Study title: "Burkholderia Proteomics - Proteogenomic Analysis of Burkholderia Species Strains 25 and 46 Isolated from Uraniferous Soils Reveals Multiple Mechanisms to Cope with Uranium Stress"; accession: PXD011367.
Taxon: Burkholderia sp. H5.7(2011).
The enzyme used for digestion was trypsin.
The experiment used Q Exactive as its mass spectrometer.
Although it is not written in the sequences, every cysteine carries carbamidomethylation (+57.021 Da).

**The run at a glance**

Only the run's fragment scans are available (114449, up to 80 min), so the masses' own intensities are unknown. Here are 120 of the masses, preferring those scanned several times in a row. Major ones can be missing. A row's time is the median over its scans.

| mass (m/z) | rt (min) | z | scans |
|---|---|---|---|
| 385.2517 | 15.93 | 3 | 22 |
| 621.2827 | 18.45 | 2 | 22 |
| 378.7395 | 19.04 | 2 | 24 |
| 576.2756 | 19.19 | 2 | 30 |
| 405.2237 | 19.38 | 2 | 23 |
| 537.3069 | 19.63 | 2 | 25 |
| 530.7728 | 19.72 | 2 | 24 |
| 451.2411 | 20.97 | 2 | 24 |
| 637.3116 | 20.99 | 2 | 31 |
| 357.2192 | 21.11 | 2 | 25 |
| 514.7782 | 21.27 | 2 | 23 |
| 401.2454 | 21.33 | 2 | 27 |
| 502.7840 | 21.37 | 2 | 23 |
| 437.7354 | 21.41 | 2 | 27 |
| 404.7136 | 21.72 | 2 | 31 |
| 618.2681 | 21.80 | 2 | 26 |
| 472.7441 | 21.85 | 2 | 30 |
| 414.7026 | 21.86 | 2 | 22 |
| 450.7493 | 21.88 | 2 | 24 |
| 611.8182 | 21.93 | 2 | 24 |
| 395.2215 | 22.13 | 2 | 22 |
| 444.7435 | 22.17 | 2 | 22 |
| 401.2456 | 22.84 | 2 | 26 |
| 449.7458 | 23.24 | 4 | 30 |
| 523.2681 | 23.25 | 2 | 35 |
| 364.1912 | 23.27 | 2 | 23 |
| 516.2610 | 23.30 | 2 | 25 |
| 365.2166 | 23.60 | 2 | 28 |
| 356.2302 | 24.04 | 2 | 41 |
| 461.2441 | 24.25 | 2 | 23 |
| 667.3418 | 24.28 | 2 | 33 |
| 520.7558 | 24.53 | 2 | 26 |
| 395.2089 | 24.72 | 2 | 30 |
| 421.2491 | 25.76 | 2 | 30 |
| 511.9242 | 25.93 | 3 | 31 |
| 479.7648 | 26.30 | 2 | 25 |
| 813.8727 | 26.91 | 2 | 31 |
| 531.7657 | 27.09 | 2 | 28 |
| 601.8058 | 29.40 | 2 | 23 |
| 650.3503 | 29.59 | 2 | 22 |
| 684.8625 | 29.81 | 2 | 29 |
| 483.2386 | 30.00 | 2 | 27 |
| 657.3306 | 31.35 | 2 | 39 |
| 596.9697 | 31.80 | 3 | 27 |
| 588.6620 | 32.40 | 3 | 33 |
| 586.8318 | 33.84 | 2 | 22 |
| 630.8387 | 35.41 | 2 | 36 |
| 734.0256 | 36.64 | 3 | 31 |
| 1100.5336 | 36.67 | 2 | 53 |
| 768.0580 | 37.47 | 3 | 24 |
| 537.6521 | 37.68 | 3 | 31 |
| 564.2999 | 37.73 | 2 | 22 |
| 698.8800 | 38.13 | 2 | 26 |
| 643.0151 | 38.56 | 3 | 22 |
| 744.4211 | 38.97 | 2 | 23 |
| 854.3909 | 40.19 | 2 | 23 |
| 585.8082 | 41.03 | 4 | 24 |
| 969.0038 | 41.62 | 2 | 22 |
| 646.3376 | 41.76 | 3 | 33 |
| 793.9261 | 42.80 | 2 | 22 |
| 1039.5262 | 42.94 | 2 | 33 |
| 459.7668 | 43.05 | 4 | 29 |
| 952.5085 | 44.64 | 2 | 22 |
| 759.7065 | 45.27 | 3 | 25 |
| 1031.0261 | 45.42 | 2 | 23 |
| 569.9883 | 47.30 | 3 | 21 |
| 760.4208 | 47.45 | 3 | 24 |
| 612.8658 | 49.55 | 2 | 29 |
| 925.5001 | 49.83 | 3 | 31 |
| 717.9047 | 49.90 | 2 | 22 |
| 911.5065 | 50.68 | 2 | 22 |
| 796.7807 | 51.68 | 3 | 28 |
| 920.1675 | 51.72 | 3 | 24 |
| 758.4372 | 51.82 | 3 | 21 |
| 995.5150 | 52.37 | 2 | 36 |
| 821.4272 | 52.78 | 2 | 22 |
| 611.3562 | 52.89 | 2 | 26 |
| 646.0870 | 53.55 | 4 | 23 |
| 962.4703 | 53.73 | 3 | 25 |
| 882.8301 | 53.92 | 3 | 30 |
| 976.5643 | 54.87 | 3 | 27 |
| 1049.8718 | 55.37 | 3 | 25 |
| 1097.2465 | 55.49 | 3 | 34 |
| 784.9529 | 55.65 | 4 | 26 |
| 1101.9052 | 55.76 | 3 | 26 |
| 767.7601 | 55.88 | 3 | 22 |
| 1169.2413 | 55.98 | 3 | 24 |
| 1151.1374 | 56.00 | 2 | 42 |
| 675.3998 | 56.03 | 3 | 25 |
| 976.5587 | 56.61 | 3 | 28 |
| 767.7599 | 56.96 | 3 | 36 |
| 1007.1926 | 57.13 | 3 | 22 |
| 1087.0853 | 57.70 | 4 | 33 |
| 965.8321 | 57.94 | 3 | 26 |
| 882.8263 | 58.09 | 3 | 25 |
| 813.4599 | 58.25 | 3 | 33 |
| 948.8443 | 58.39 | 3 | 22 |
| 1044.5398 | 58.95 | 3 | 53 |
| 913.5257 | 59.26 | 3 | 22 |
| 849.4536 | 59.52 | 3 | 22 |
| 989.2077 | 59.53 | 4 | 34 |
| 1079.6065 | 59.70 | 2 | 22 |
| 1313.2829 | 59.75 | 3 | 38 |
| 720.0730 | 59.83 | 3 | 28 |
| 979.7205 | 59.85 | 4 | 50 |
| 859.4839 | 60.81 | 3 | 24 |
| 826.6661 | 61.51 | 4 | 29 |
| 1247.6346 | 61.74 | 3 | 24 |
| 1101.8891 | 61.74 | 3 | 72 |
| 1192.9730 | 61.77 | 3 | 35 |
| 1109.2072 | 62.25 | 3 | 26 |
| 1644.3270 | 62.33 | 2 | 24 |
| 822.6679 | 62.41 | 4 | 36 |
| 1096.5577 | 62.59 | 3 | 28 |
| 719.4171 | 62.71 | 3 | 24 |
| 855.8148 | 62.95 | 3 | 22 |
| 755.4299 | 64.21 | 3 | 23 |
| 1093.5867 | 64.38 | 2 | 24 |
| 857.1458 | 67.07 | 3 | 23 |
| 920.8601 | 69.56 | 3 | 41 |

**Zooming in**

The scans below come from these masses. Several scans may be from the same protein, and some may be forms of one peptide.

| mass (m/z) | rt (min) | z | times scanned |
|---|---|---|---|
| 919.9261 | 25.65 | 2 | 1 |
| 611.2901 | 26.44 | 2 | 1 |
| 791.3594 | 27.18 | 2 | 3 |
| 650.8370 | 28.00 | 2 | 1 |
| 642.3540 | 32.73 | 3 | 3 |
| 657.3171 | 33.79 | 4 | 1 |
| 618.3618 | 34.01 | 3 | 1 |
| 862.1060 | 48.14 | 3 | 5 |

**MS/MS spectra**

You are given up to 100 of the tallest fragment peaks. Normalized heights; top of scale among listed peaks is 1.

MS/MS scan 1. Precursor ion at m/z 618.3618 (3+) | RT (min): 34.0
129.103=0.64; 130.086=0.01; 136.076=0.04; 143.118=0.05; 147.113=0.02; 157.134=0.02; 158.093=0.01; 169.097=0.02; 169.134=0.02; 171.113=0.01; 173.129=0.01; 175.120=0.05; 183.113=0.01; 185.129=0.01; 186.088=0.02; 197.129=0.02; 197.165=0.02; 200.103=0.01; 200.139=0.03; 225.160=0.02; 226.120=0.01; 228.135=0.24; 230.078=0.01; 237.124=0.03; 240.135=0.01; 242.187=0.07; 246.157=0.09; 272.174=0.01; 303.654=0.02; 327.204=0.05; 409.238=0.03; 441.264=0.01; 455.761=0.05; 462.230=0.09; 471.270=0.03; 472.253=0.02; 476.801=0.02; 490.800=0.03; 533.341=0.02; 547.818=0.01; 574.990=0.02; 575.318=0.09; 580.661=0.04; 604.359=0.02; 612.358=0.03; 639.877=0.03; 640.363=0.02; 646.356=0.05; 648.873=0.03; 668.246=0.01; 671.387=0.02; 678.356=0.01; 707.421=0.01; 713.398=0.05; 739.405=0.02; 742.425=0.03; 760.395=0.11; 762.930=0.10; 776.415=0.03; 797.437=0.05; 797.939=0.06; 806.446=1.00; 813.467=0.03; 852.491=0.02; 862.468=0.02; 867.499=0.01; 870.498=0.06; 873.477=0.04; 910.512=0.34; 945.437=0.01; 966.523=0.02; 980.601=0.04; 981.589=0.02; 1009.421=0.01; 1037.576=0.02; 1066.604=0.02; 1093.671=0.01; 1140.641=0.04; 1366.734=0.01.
Candidate: LKSVERPAVINSIAEAR
Confidence: 99%
Also possible: n/a
Source protein: a variant or close relative of Transcription elongation factor GreA (greA, A0A118CKF4, Burkholderia ubonensis)
Peak identities: int AV-CO = 143.118, int IA-CO = 157.134, y1-NH3 = 158.093, int PA = 169.097, int AV = 171.113, y1 = 175.120, int IA = 185.129, int IN-CO = 200.139, b2-NH3 = 225.160, int IN = 228.135, b2 = 242.187, y2 = 246.157, int VIN = 327.204, b8(2+) = 441.264, int SVER = 472.253, b9(2+) = 490.800, y16(3+) = 580.661, b11(2+) = 604.359, precursor-H2O(3+) = 612.358, y12-H2O(2+) = 639.877, y12-NH3(2+) = 640.363, y6 = 646.356, y12(2+) = 648.873, y13(2+) = 713.398, y7 = 760.395, y14(2+) = 762.930, y15-H2O(2+) = 797.437, y15-NH3(2+) = 797.939, y15(2+) = 806.446, y16(2+) = 870.498, y8 = 873.477, b9 = 980.601, b10 = 1093.671, y11 = 1140.641

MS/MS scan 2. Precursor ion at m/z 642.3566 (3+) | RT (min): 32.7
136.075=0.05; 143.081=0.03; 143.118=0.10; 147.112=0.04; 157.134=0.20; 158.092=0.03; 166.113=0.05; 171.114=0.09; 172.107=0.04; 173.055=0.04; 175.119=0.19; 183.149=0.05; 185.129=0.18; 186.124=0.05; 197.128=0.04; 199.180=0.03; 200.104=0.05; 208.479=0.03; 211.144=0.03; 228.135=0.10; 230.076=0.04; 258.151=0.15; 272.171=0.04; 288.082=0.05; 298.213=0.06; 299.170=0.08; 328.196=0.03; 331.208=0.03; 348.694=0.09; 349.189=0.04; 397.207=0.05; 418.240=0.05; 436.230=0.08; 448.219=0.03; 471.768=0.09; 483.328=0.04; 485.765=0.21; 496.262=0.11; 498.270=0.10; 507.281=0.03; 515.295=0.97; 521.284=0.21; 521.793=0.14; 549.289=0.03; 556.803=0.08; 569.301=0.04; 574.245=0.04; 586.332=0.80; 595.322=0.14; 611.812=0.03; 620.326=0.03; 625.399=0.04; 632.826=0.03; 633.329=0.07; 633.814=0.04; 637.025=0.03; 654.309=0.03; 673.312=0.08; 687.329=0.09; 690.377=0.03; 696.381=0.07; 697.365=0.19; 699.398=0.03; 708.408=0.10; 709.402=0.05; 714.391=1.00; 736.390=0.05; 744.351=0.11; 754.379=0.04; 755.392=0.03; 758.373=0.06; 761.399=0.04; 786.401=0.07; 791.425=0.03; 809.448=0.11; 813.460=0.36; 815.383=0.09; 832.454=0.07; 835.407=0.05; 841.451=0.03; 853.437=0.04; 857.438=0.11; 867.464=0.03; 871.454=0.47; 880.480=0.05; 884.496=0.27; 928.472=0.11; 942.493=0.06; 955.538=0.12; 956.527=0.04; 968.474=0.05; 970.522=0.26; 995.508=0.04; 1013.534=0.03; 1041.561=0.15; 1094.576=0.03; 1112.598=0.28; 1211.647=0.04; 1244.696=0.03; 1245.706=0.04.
Candidate: ALIGKSEGDVAAVQAPSGVR
Confidence: 99%
Also possible: n/a
Source protein: Transcription elongation factor GreA (greA, A0A118CKF4, Burkholderia ubonensis)
Peak identities: int AA = 143.081, int IG-CO = 143.118, a2 = 157.134, y1-NH3 = 158.092, int IG = 171.114, int QA-CO = 172.107, int GD = 173.055, y1 = 175.119, b2 = 185.129, int GK = 186.124, int QA = 200.104, int VQ = 228.135, y5(2+) = 258.151, b3 = 298.213, int AVQ = 299.170, y3 = 331.208, y7-H2O(2+) = 348.694, y7-NH3(2+) = 349.189, y4 = 418.240, b9(2+) = 436.230, b5 = 483.328, b10(2+) = 485.765, y5-NH3 = 498.270, y5 = 515.295, b11(2+) = 521.284, b12(2+) = 556.803, y6-NH3 = 569.301, y6 = 586.332, y7-H2O = 696.381, y7-NH3 = 697.365, b7 = 699.398, y7 = 714.391, y8 = 813.460, b9-H2O = 853.437, y9-NH3 = 867.464, b9 = 871.454, y9 = 884.496, y10 = 955.538, b10 = 970.522, b11 = 1041.561, b12-H2O = 1094.576, b12 = 1112.598

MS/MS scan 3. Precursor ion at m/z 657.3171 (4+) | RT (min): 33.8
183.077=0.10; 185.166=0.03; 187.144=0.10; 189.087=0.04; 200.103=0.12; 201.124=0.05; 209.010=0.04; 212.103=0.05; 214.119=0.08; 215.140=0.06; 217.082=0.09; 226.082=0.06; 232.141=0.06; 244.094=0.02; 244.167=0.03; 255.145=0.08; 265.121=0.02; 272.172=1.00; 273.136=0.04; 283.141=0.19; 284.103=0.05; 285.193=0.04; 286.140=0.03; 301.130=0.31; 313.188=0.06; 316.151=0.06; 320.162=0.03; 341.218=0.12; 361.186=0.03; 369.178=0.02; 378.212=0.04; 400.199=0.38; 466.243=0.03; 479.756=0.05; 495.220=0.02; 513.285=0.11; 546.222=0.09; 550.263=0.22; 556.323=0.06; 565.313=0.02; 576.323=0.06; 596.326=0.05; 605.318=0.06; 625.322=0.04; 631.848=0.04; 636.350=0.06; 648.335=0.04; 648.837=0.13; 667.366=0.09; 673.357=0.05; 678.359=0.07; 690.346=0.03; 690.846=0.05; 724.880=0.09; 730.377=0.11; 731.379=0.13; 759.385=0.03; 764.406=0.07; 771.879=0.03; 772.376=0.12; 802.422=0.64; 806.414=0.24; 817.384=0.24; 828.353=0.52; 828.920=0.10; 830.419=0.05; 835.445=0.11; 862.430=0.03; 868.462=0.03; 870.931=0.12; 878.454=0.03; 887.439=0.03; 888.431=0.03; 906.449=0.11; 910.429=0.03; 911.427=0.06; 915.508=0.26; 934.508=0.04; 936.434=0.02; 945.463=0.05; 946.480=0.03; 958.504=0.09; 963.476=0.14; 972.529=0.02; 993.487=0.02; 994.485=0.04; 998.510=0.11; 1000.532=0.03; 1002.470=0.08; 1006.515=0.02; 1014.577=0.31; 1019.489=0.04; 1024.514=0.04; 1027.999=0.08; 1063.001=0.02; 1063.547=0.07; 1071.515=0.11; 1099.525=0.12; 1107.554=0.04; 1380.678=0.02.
Candidate: AQGDLSENAEYDAAKEKQGFIEGR
Confidence: 99%
Also possible: n/a
Source protein: Transcription elongation factor GreA (greA, A0A118CKF4, Burkholderia ubonensis)
Peak identities: b2-NH3 = 183.077, b2 = 200.103, y2 = 232.141, y3 = 361.186, y10(2+) = 596.326, y11(2+) = 631.848, y12(2+) = 667.366, y6 = 678.359, y13(2+) = 724.880, y7 = 806.414, y15-NH3(2+) = 862.430, y15(2+) = 870.931, y16(2+) = 906.449, y8 = 934.508, y17(2+) = 963.476, y18-NH3(2+) = 1019.489, y18(2+) = 1027.999, y19-NH3(2+) = 1063.001, y9 = 1063.547, y19(2+) = 1071.515

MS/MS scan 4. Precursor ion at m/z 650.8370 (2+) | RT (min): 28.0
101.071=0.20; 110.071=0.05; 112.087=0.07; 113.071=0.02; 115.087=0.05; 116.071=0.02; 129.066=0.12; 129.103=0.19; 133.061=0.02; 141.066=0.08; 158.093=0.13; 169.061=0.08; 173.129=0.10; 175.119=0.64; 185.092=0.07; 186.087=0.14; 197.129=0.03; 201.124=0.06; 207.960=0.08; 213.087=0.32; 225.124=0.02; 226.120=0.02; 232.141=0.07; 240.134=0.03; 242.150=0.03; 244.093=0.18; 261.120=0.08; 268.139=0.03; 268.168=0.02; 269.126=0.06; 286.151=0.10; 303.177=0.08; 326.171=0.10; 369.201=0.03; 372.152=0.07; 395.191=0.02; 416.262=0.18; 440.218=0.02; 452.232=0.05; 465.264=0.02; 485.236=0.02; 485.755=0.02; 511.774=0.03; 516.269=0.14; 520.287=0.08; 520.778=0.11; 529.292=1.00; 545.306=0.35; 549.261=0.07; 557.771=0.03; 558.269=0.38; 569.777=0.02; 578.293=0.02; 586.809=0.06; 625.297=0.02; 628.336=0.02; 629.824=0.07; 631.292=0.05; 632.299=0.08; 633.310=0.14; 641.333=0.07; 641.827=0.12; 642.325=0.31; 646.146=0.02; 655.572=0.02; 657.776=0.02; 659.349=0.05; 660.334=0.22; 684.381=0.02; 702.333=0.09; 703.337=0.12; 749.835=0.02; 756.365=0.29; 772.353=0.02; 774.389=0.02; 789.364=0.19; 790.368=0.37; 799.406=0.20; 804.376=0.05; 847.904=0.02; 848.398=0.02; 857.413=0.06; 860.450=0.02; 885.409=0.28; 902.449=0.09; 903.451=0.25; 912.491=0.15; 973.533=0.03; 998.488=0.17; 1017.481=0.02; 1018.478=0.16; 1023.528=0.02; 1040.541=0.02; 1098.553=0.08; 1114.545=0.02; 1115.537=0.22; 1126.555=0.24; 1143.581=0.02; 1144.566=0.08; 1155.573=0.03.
Candidate: GADQLRDELQR
Confidence: 99%
Also possible: n/a
Source protein: Transcription elongation factor GreA (greA, A0A118CKF4, Burkholderia ubonensis)
Peak identities: a2 = 101.071, Imm-R-NH3 = 112.087, b2 = 129.066, y1-NH3 = 158.093, y1 = 175.119, int QL = 242.150, b3 = 244.093, y2-NH3 = 286.151, y2 = 303.177, b4 = 372.152, y3 = 416.262, y7(2+) = 465.264, b5 = 485.236, y8-H2O(2+) = 520.287, y8-NH3(2+) = 520.778, y8(2+) = 529.292, y4 = 545.306, y9-NH3(2+) = 578.293, y9(2+) = 586.809, b6 = 641.333, precursor-H2O(2+) = 641.827, precursor-NH3(2+) = 642.325, y5 = 660.334, b7 = 756.365, y6-NH3 = 799.406, a8 = 857.413, b8 = 885.409, y7-NH3 = 912.491, b9 = 998.488, a10 = 1098.553, b10 = 1126.555, y9-NH3 = 1155.573
Likely also present: ANPDLSADFHGR/2 at m/z 650.31, with b2 = 186.087, y2 = 232.141, y3 = 369.201, y4 = 516.269, y5 = 631.292, y6 = 702.333, y7 = 789.364, y8 = 902.449, y9 = 1017.481

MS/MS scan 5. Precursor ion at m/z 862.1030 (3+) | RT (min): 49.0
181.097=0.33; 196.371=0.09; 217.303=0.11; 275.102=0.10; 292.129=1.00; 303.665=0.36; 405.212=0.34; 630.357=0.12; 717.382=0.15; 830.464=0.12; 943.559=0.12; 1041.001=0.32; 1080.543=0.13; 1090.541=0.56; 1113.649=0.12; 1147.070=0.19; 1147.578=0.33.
Candidate: none found

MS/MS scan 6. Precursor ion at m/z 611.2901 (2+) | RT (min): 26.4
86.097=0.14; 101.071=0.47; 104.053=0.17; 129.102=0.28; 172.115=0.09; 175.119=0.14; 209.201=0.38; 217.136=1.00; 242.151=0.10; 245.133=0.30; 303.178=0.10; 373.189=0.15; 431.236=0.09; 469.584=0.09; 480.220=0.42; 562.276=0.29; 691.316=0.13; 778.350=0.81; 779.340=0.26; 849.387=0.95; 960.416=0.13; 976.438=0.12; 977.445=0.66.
Candidate: MLQASEMQQR
Confidence: 99%
Also possible: n/a
Source protein: Uncharacterized protein (WT26_01960, A0A1B4PLT0, Burkholderia cepacia)
Peak identities: Imm-L/I = 86.097, Imm-Q = 101.071, Imm-M = 104.053, y1 = 175.119, a2 = 217.136, int LQ = 242.151, b2 = 245.133, y2 = 303.178, b3 = 373.189, y3 = 431.236, y8-H2O(2+) = 480.220, y4 = 562.276, y5 = 691.316, y6 = 778.350, y7 = 849.387, y8-NH3 = 960.416, y8 = 977.445

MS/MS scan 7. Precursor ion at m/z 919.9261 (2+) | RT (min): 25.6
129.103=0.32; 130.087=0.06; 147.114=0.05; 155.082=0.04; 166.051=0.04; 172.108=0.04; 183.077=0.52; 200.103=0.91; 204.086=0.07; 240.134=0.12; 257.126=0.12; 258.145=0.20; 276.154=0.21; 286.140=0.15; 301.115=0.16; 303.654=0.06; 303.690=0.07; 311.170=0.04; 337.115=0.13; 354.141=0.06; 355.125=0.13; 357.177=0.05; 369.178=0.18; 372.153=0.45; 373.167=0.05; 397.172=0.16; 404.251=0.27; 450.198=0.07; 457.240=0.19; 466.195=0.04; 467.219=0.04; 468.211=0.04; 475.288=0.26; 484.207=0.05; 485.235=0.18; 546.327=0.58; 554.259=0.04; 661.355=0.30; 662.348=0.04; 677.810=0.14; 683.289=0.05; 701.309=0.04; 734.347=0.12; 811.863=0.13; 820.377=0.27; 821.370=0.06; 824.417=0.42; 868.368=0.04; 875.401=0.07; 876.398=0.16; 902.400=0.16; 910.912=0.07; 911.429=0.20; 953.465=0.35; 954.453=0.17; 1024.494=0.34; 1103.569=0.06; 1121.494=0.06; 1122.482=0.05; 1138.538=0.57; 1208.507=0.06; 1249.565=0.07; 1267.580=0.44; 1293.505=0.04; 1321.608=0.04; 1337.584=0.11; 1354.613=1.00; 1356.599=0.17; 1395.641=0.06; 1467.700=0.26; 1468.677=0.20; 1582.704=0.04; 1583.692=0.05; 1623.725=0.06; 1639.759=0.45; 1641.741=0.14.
Candidate: AQGDLSENAEYDAAKEK
Confidence: 99%
Also possible: n/a
Source protein: Transcription elongation factor GreA (greA, A0A118CKF4, Burkholderia ubonensis)
Peak identities: y1-H2O = 129.103, y1-NH3 = 130.087, y1 = 147.114, a2 = 172.108, b2-NH3 = 183.077, b2 = 200.103, b3 = 257.126, y2-H2O = 258.145, y2 = 276.154, int GDL = 286.140, int QGD = 301.115, b4-H2O = 354.141, b4-NH3 = 355.125, b4 = 372.153, y3 = 404.251, a5 = 457.240, b5-H2O = 467.219, b5-NH3 = 468.211, y4 = 475.288, b5 = 485.235, y5 = 546.327, b6-H2O = 554.259, y6 = 661.355, y12(2+) = 677.810, b7-H2O = 683.289, b7 = 701.309, y13(2+) = 734.347, y15-NH3(2+) = 811.863, y15(2+) = 820.377, y7 = 824.417, b9-H2O = 868.368, y16-H2O(2+) = 875.401, precursor-H2O(2+) = 910.912, y8 = 953.465, y9 = 1024.494, y10 = 1138.538, y11-H2O = 1249.565, y11 = 1267.580, b12 = 1293.505, y12-NH3 = 1337.584, y12 = 1354.613, y13 = 1467.700, y14 = 1582.704, y15 = 1639.759

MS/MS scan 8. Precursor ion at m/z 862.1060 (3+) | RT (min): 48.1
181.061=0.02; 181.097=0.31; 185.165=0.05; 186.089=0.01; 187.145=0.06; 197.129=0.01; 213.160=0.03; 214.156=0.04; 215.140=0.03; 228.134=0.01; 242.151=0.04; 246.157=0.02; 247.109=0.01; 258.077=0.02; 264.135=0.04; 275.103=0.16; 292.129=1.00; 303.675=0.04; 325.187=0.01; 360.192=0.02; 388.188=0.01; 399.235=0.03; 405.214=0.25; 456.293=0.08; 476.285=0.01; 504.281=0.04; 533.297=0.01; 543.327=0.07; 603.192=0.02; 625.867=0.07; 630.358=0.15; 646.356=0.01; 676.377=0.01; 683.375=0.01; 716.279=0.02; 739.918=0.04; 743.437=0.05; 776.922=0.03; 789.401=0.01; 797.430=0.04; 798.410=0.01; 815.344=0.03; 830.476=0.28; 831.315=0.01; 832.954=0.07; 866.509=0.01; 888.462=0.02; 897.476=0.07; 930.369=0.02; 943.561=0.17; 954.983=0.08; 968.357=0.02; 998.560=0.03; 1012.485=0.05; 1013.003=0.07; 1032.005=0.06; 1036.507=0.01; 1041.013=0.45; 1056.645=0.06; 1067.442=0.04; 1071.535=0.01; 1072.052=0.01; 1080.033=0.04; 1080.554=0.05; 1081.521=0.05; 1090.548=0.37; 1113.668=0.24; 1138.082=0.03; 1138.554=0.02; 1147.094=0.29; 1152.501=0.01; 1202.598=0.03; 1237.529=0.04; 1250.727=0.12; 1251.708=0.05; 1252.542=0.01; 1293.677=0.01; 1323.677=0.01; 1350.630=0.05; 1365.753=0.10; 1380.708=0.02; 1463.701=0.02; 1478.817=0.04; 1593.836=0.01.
Candidate: not identified

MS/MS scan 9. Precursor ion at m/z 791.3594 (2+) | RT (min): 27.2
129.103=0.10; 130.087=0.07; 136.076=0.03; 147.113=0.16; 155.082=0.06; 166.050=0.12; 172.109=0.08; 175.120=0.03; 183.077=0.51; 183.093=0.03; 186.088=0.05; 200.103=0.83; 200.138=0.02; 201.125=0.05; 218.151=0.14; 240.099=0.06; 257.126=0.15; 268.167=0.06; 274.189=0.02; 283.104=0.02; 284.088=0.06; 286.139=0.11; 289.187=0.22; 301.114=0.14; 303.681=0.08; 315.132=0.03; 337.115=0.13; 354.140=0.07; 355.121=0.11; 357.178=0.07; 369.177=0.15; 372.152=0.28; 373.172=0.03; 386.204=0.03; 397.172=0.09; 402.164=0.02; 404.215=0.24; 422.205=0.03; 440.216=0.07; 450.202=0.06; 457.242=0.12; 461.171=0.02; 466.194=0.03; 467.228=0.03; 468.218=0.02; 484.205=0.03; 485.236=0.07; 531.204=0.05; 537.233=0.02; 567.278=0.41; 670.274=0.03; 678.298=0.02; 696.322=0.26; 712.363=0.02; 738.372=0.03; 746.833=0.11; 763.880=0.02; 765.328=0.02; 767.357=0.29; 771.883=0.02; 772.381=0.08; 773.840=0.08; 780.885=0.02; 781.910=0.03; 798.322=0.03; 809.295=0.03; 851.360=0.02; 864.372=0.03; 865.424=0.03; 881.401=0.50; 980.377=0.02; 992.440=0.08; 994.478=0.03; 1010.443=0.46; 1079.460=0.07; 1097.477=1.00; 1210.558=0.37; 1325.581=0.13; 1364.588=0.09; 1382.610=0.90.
Compared with scan 7, the neutral mass is about 257.13 Da lighter. Shared peaks include scan 7's b2, b3, b4, b5 and y1. Shifted by that mass: that scan's y4 to 218.151 (y2 here), y5 to 289.187 (y3 here), y6 to 404.215 (y4 here), y7 to 567.278 (y5 here), y8 to 696.322 (y6 here).
Candidate: AQGDLSENAEYDAAK
Confidence: 99%
Also possible: n/a
Source protein: Transcription elongation factor GreA (greA, A0A118CKF4, Burkholderia ubonensis)
Peak identities: y1-H2O = 129.103, y1-NH3 = 130.087, Imm-Y = 136.076, y1 = 147.113, a2 = 172.109, b2-NH3 = 183.077, int QG = 186.088, b2 = 200.103, y2-H2O = 200.138, y2-NH3 = 201.125, y2 = 218.151, b3-NH3 = 240.099, b3 = 257.126, int GDL = 286.139, y3 = 289.187, int QGD = 301.114, int ENA = 315.132, b4-H2O = 354.140, b4-NH3 = 355.121, b4 = 372.152, int GDLS = 373.172, y4-H2O = 386.204, int SENA = 402.164, y4 = 404.215, a5 = 457.242, b5-H2O = 467.228, b5 = 485.236, y5 = 567.278, y6 = 696.322, y14-H2O(2+) = 746.833, y7 = 767.357, b8-NH3 = 798.322, y8-NH3 = 864.372, y8 = 881.401, y9-H2O = 992.440, y9 = 1010.443, y10-H2O = 1079.460, y10 = 1097.477, y11 = 1210.558, y12 = 1325.581, y13-H2O = 1364.588, y13 = 1382.610

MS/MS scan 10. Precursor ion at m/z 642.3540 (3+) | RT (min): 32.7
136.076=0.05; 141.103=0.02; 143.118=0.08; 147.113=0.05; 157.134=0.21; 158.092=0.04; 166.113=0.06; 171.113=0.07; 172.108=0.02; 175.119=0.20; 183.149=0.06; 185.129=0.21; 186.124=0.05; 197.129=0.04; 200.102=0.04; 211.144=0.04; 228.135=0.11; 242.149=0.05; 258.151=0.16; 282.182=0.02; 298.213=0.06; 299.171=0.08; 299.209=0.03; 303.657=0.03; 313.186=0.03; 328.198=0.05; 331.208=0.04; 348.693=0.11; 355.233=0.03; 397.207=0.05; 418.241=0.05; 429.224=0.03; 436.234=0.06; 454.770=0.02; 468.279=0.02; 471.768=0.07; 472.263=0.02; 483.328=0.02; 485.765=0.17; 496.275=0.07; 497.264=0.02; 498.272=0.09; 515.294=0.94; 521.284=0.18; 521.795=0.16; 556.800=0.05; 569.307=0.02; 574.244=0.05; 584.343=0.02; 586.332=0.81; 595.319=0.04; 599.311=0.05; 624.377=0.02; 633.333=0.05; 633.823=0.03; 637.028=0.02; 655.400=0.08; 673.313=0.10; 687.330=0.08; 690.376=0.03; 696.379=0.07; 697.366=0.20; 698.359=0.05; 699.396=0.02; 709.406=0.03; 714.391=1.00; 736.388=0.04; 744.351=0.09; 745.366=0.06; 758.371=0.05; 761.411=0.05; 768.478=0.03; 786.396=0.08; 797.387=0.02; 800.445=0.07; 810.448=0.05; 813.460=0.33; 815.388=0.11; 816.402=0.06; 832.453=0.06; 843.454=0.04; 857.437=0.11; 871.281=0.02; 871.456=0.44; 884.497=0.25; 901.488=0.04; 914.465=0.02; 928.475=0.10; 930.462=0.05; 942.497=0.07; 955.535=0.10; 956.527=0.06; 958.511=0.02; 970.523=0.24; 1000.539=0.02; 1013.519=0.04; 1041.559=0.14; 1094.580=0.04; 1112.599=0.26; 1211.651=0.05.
The same precursor as scan 2 and at about the same time. The peaks in common include that scan's y4, y5, y5(2+), y6, y7, y8, y9 and y10.
Candidate: ALIGKSEGDVAAVQAPSGVR
Confidence: 99%
Also possible: n/a
Source protein: Transcription elongation factor GreA (greA, A0A118CKF4, Burkholderia ubonensis)
Peak identities: int IG-CO = 143.118, a2 = 157.134, y1-NH3 = 158.092, int IG = 171.113, int QA-CO = 172.108, y1 = 175.119, b2 = 185.129, int GK = 186.124, int QA = 200.102, int VQ = 228.135, int VAA = 242.149, y5(2+) = 258.151, b3 = 298.213, int AVQ = 299.171, int IGK = 299.209, y3 = 331.208, y7-H2O(2+) = 348.693, b4 = 355.233, y4 = 418.241, b9(2+) = 436.234, b5 = 483.328, b10(2+) = 485.765, y5-NH3 = 498.272, y5 = 515.294, b11(2+) = 521.284, b12(2+) = 556.800, y6-NH3 = 569.307, y6 = 586.332, y7-H2O = 696.379, y7-NH3 = 697.366, y7 = 714.391, y8 = 813.460, a9 = 843.454, b9 = 871.456, y9 = 884.497, y10 = 955.535, b10 = 970.523, b11 = 1041.559, b12-H2O = 1094.580, b12 = 1112.599

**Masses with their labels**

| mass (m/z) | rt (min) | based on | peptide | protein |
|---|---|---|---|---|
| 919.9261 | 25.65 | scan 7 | AQGDLSENAEYDAAKEK | greA |
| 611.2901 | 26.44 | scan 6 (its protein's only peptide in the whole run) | MLQASEMQQR | Uncharacterized protein (A0A1B4PLT0) (rests on one peptide) |
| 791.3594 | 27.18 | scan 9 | AQGDLSENAEYDAAK | greA |
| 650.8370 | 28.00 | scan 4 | GADQLRDELQR | greA |
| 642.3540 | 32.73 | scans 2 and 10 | ALIGKSEGDVAAVQAPSGVR | greA |
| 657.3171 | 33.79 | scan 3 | AQGDLSENAEYDAAKEKQGFIEGR | greA |
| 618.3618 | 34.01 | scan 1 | LKSVERPAVINSIAEAR | a variant or close relative of greA |
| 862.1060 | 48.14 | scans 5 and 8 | unlabelled | - |

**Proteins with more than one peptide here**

- Scans 1, 2, 3, 4, 7, 9 and 10: 6 peptides of Transcription elongation factor GreA (greA, A0A118CKF4, Burkholderia ubonensis) or of its close relatives.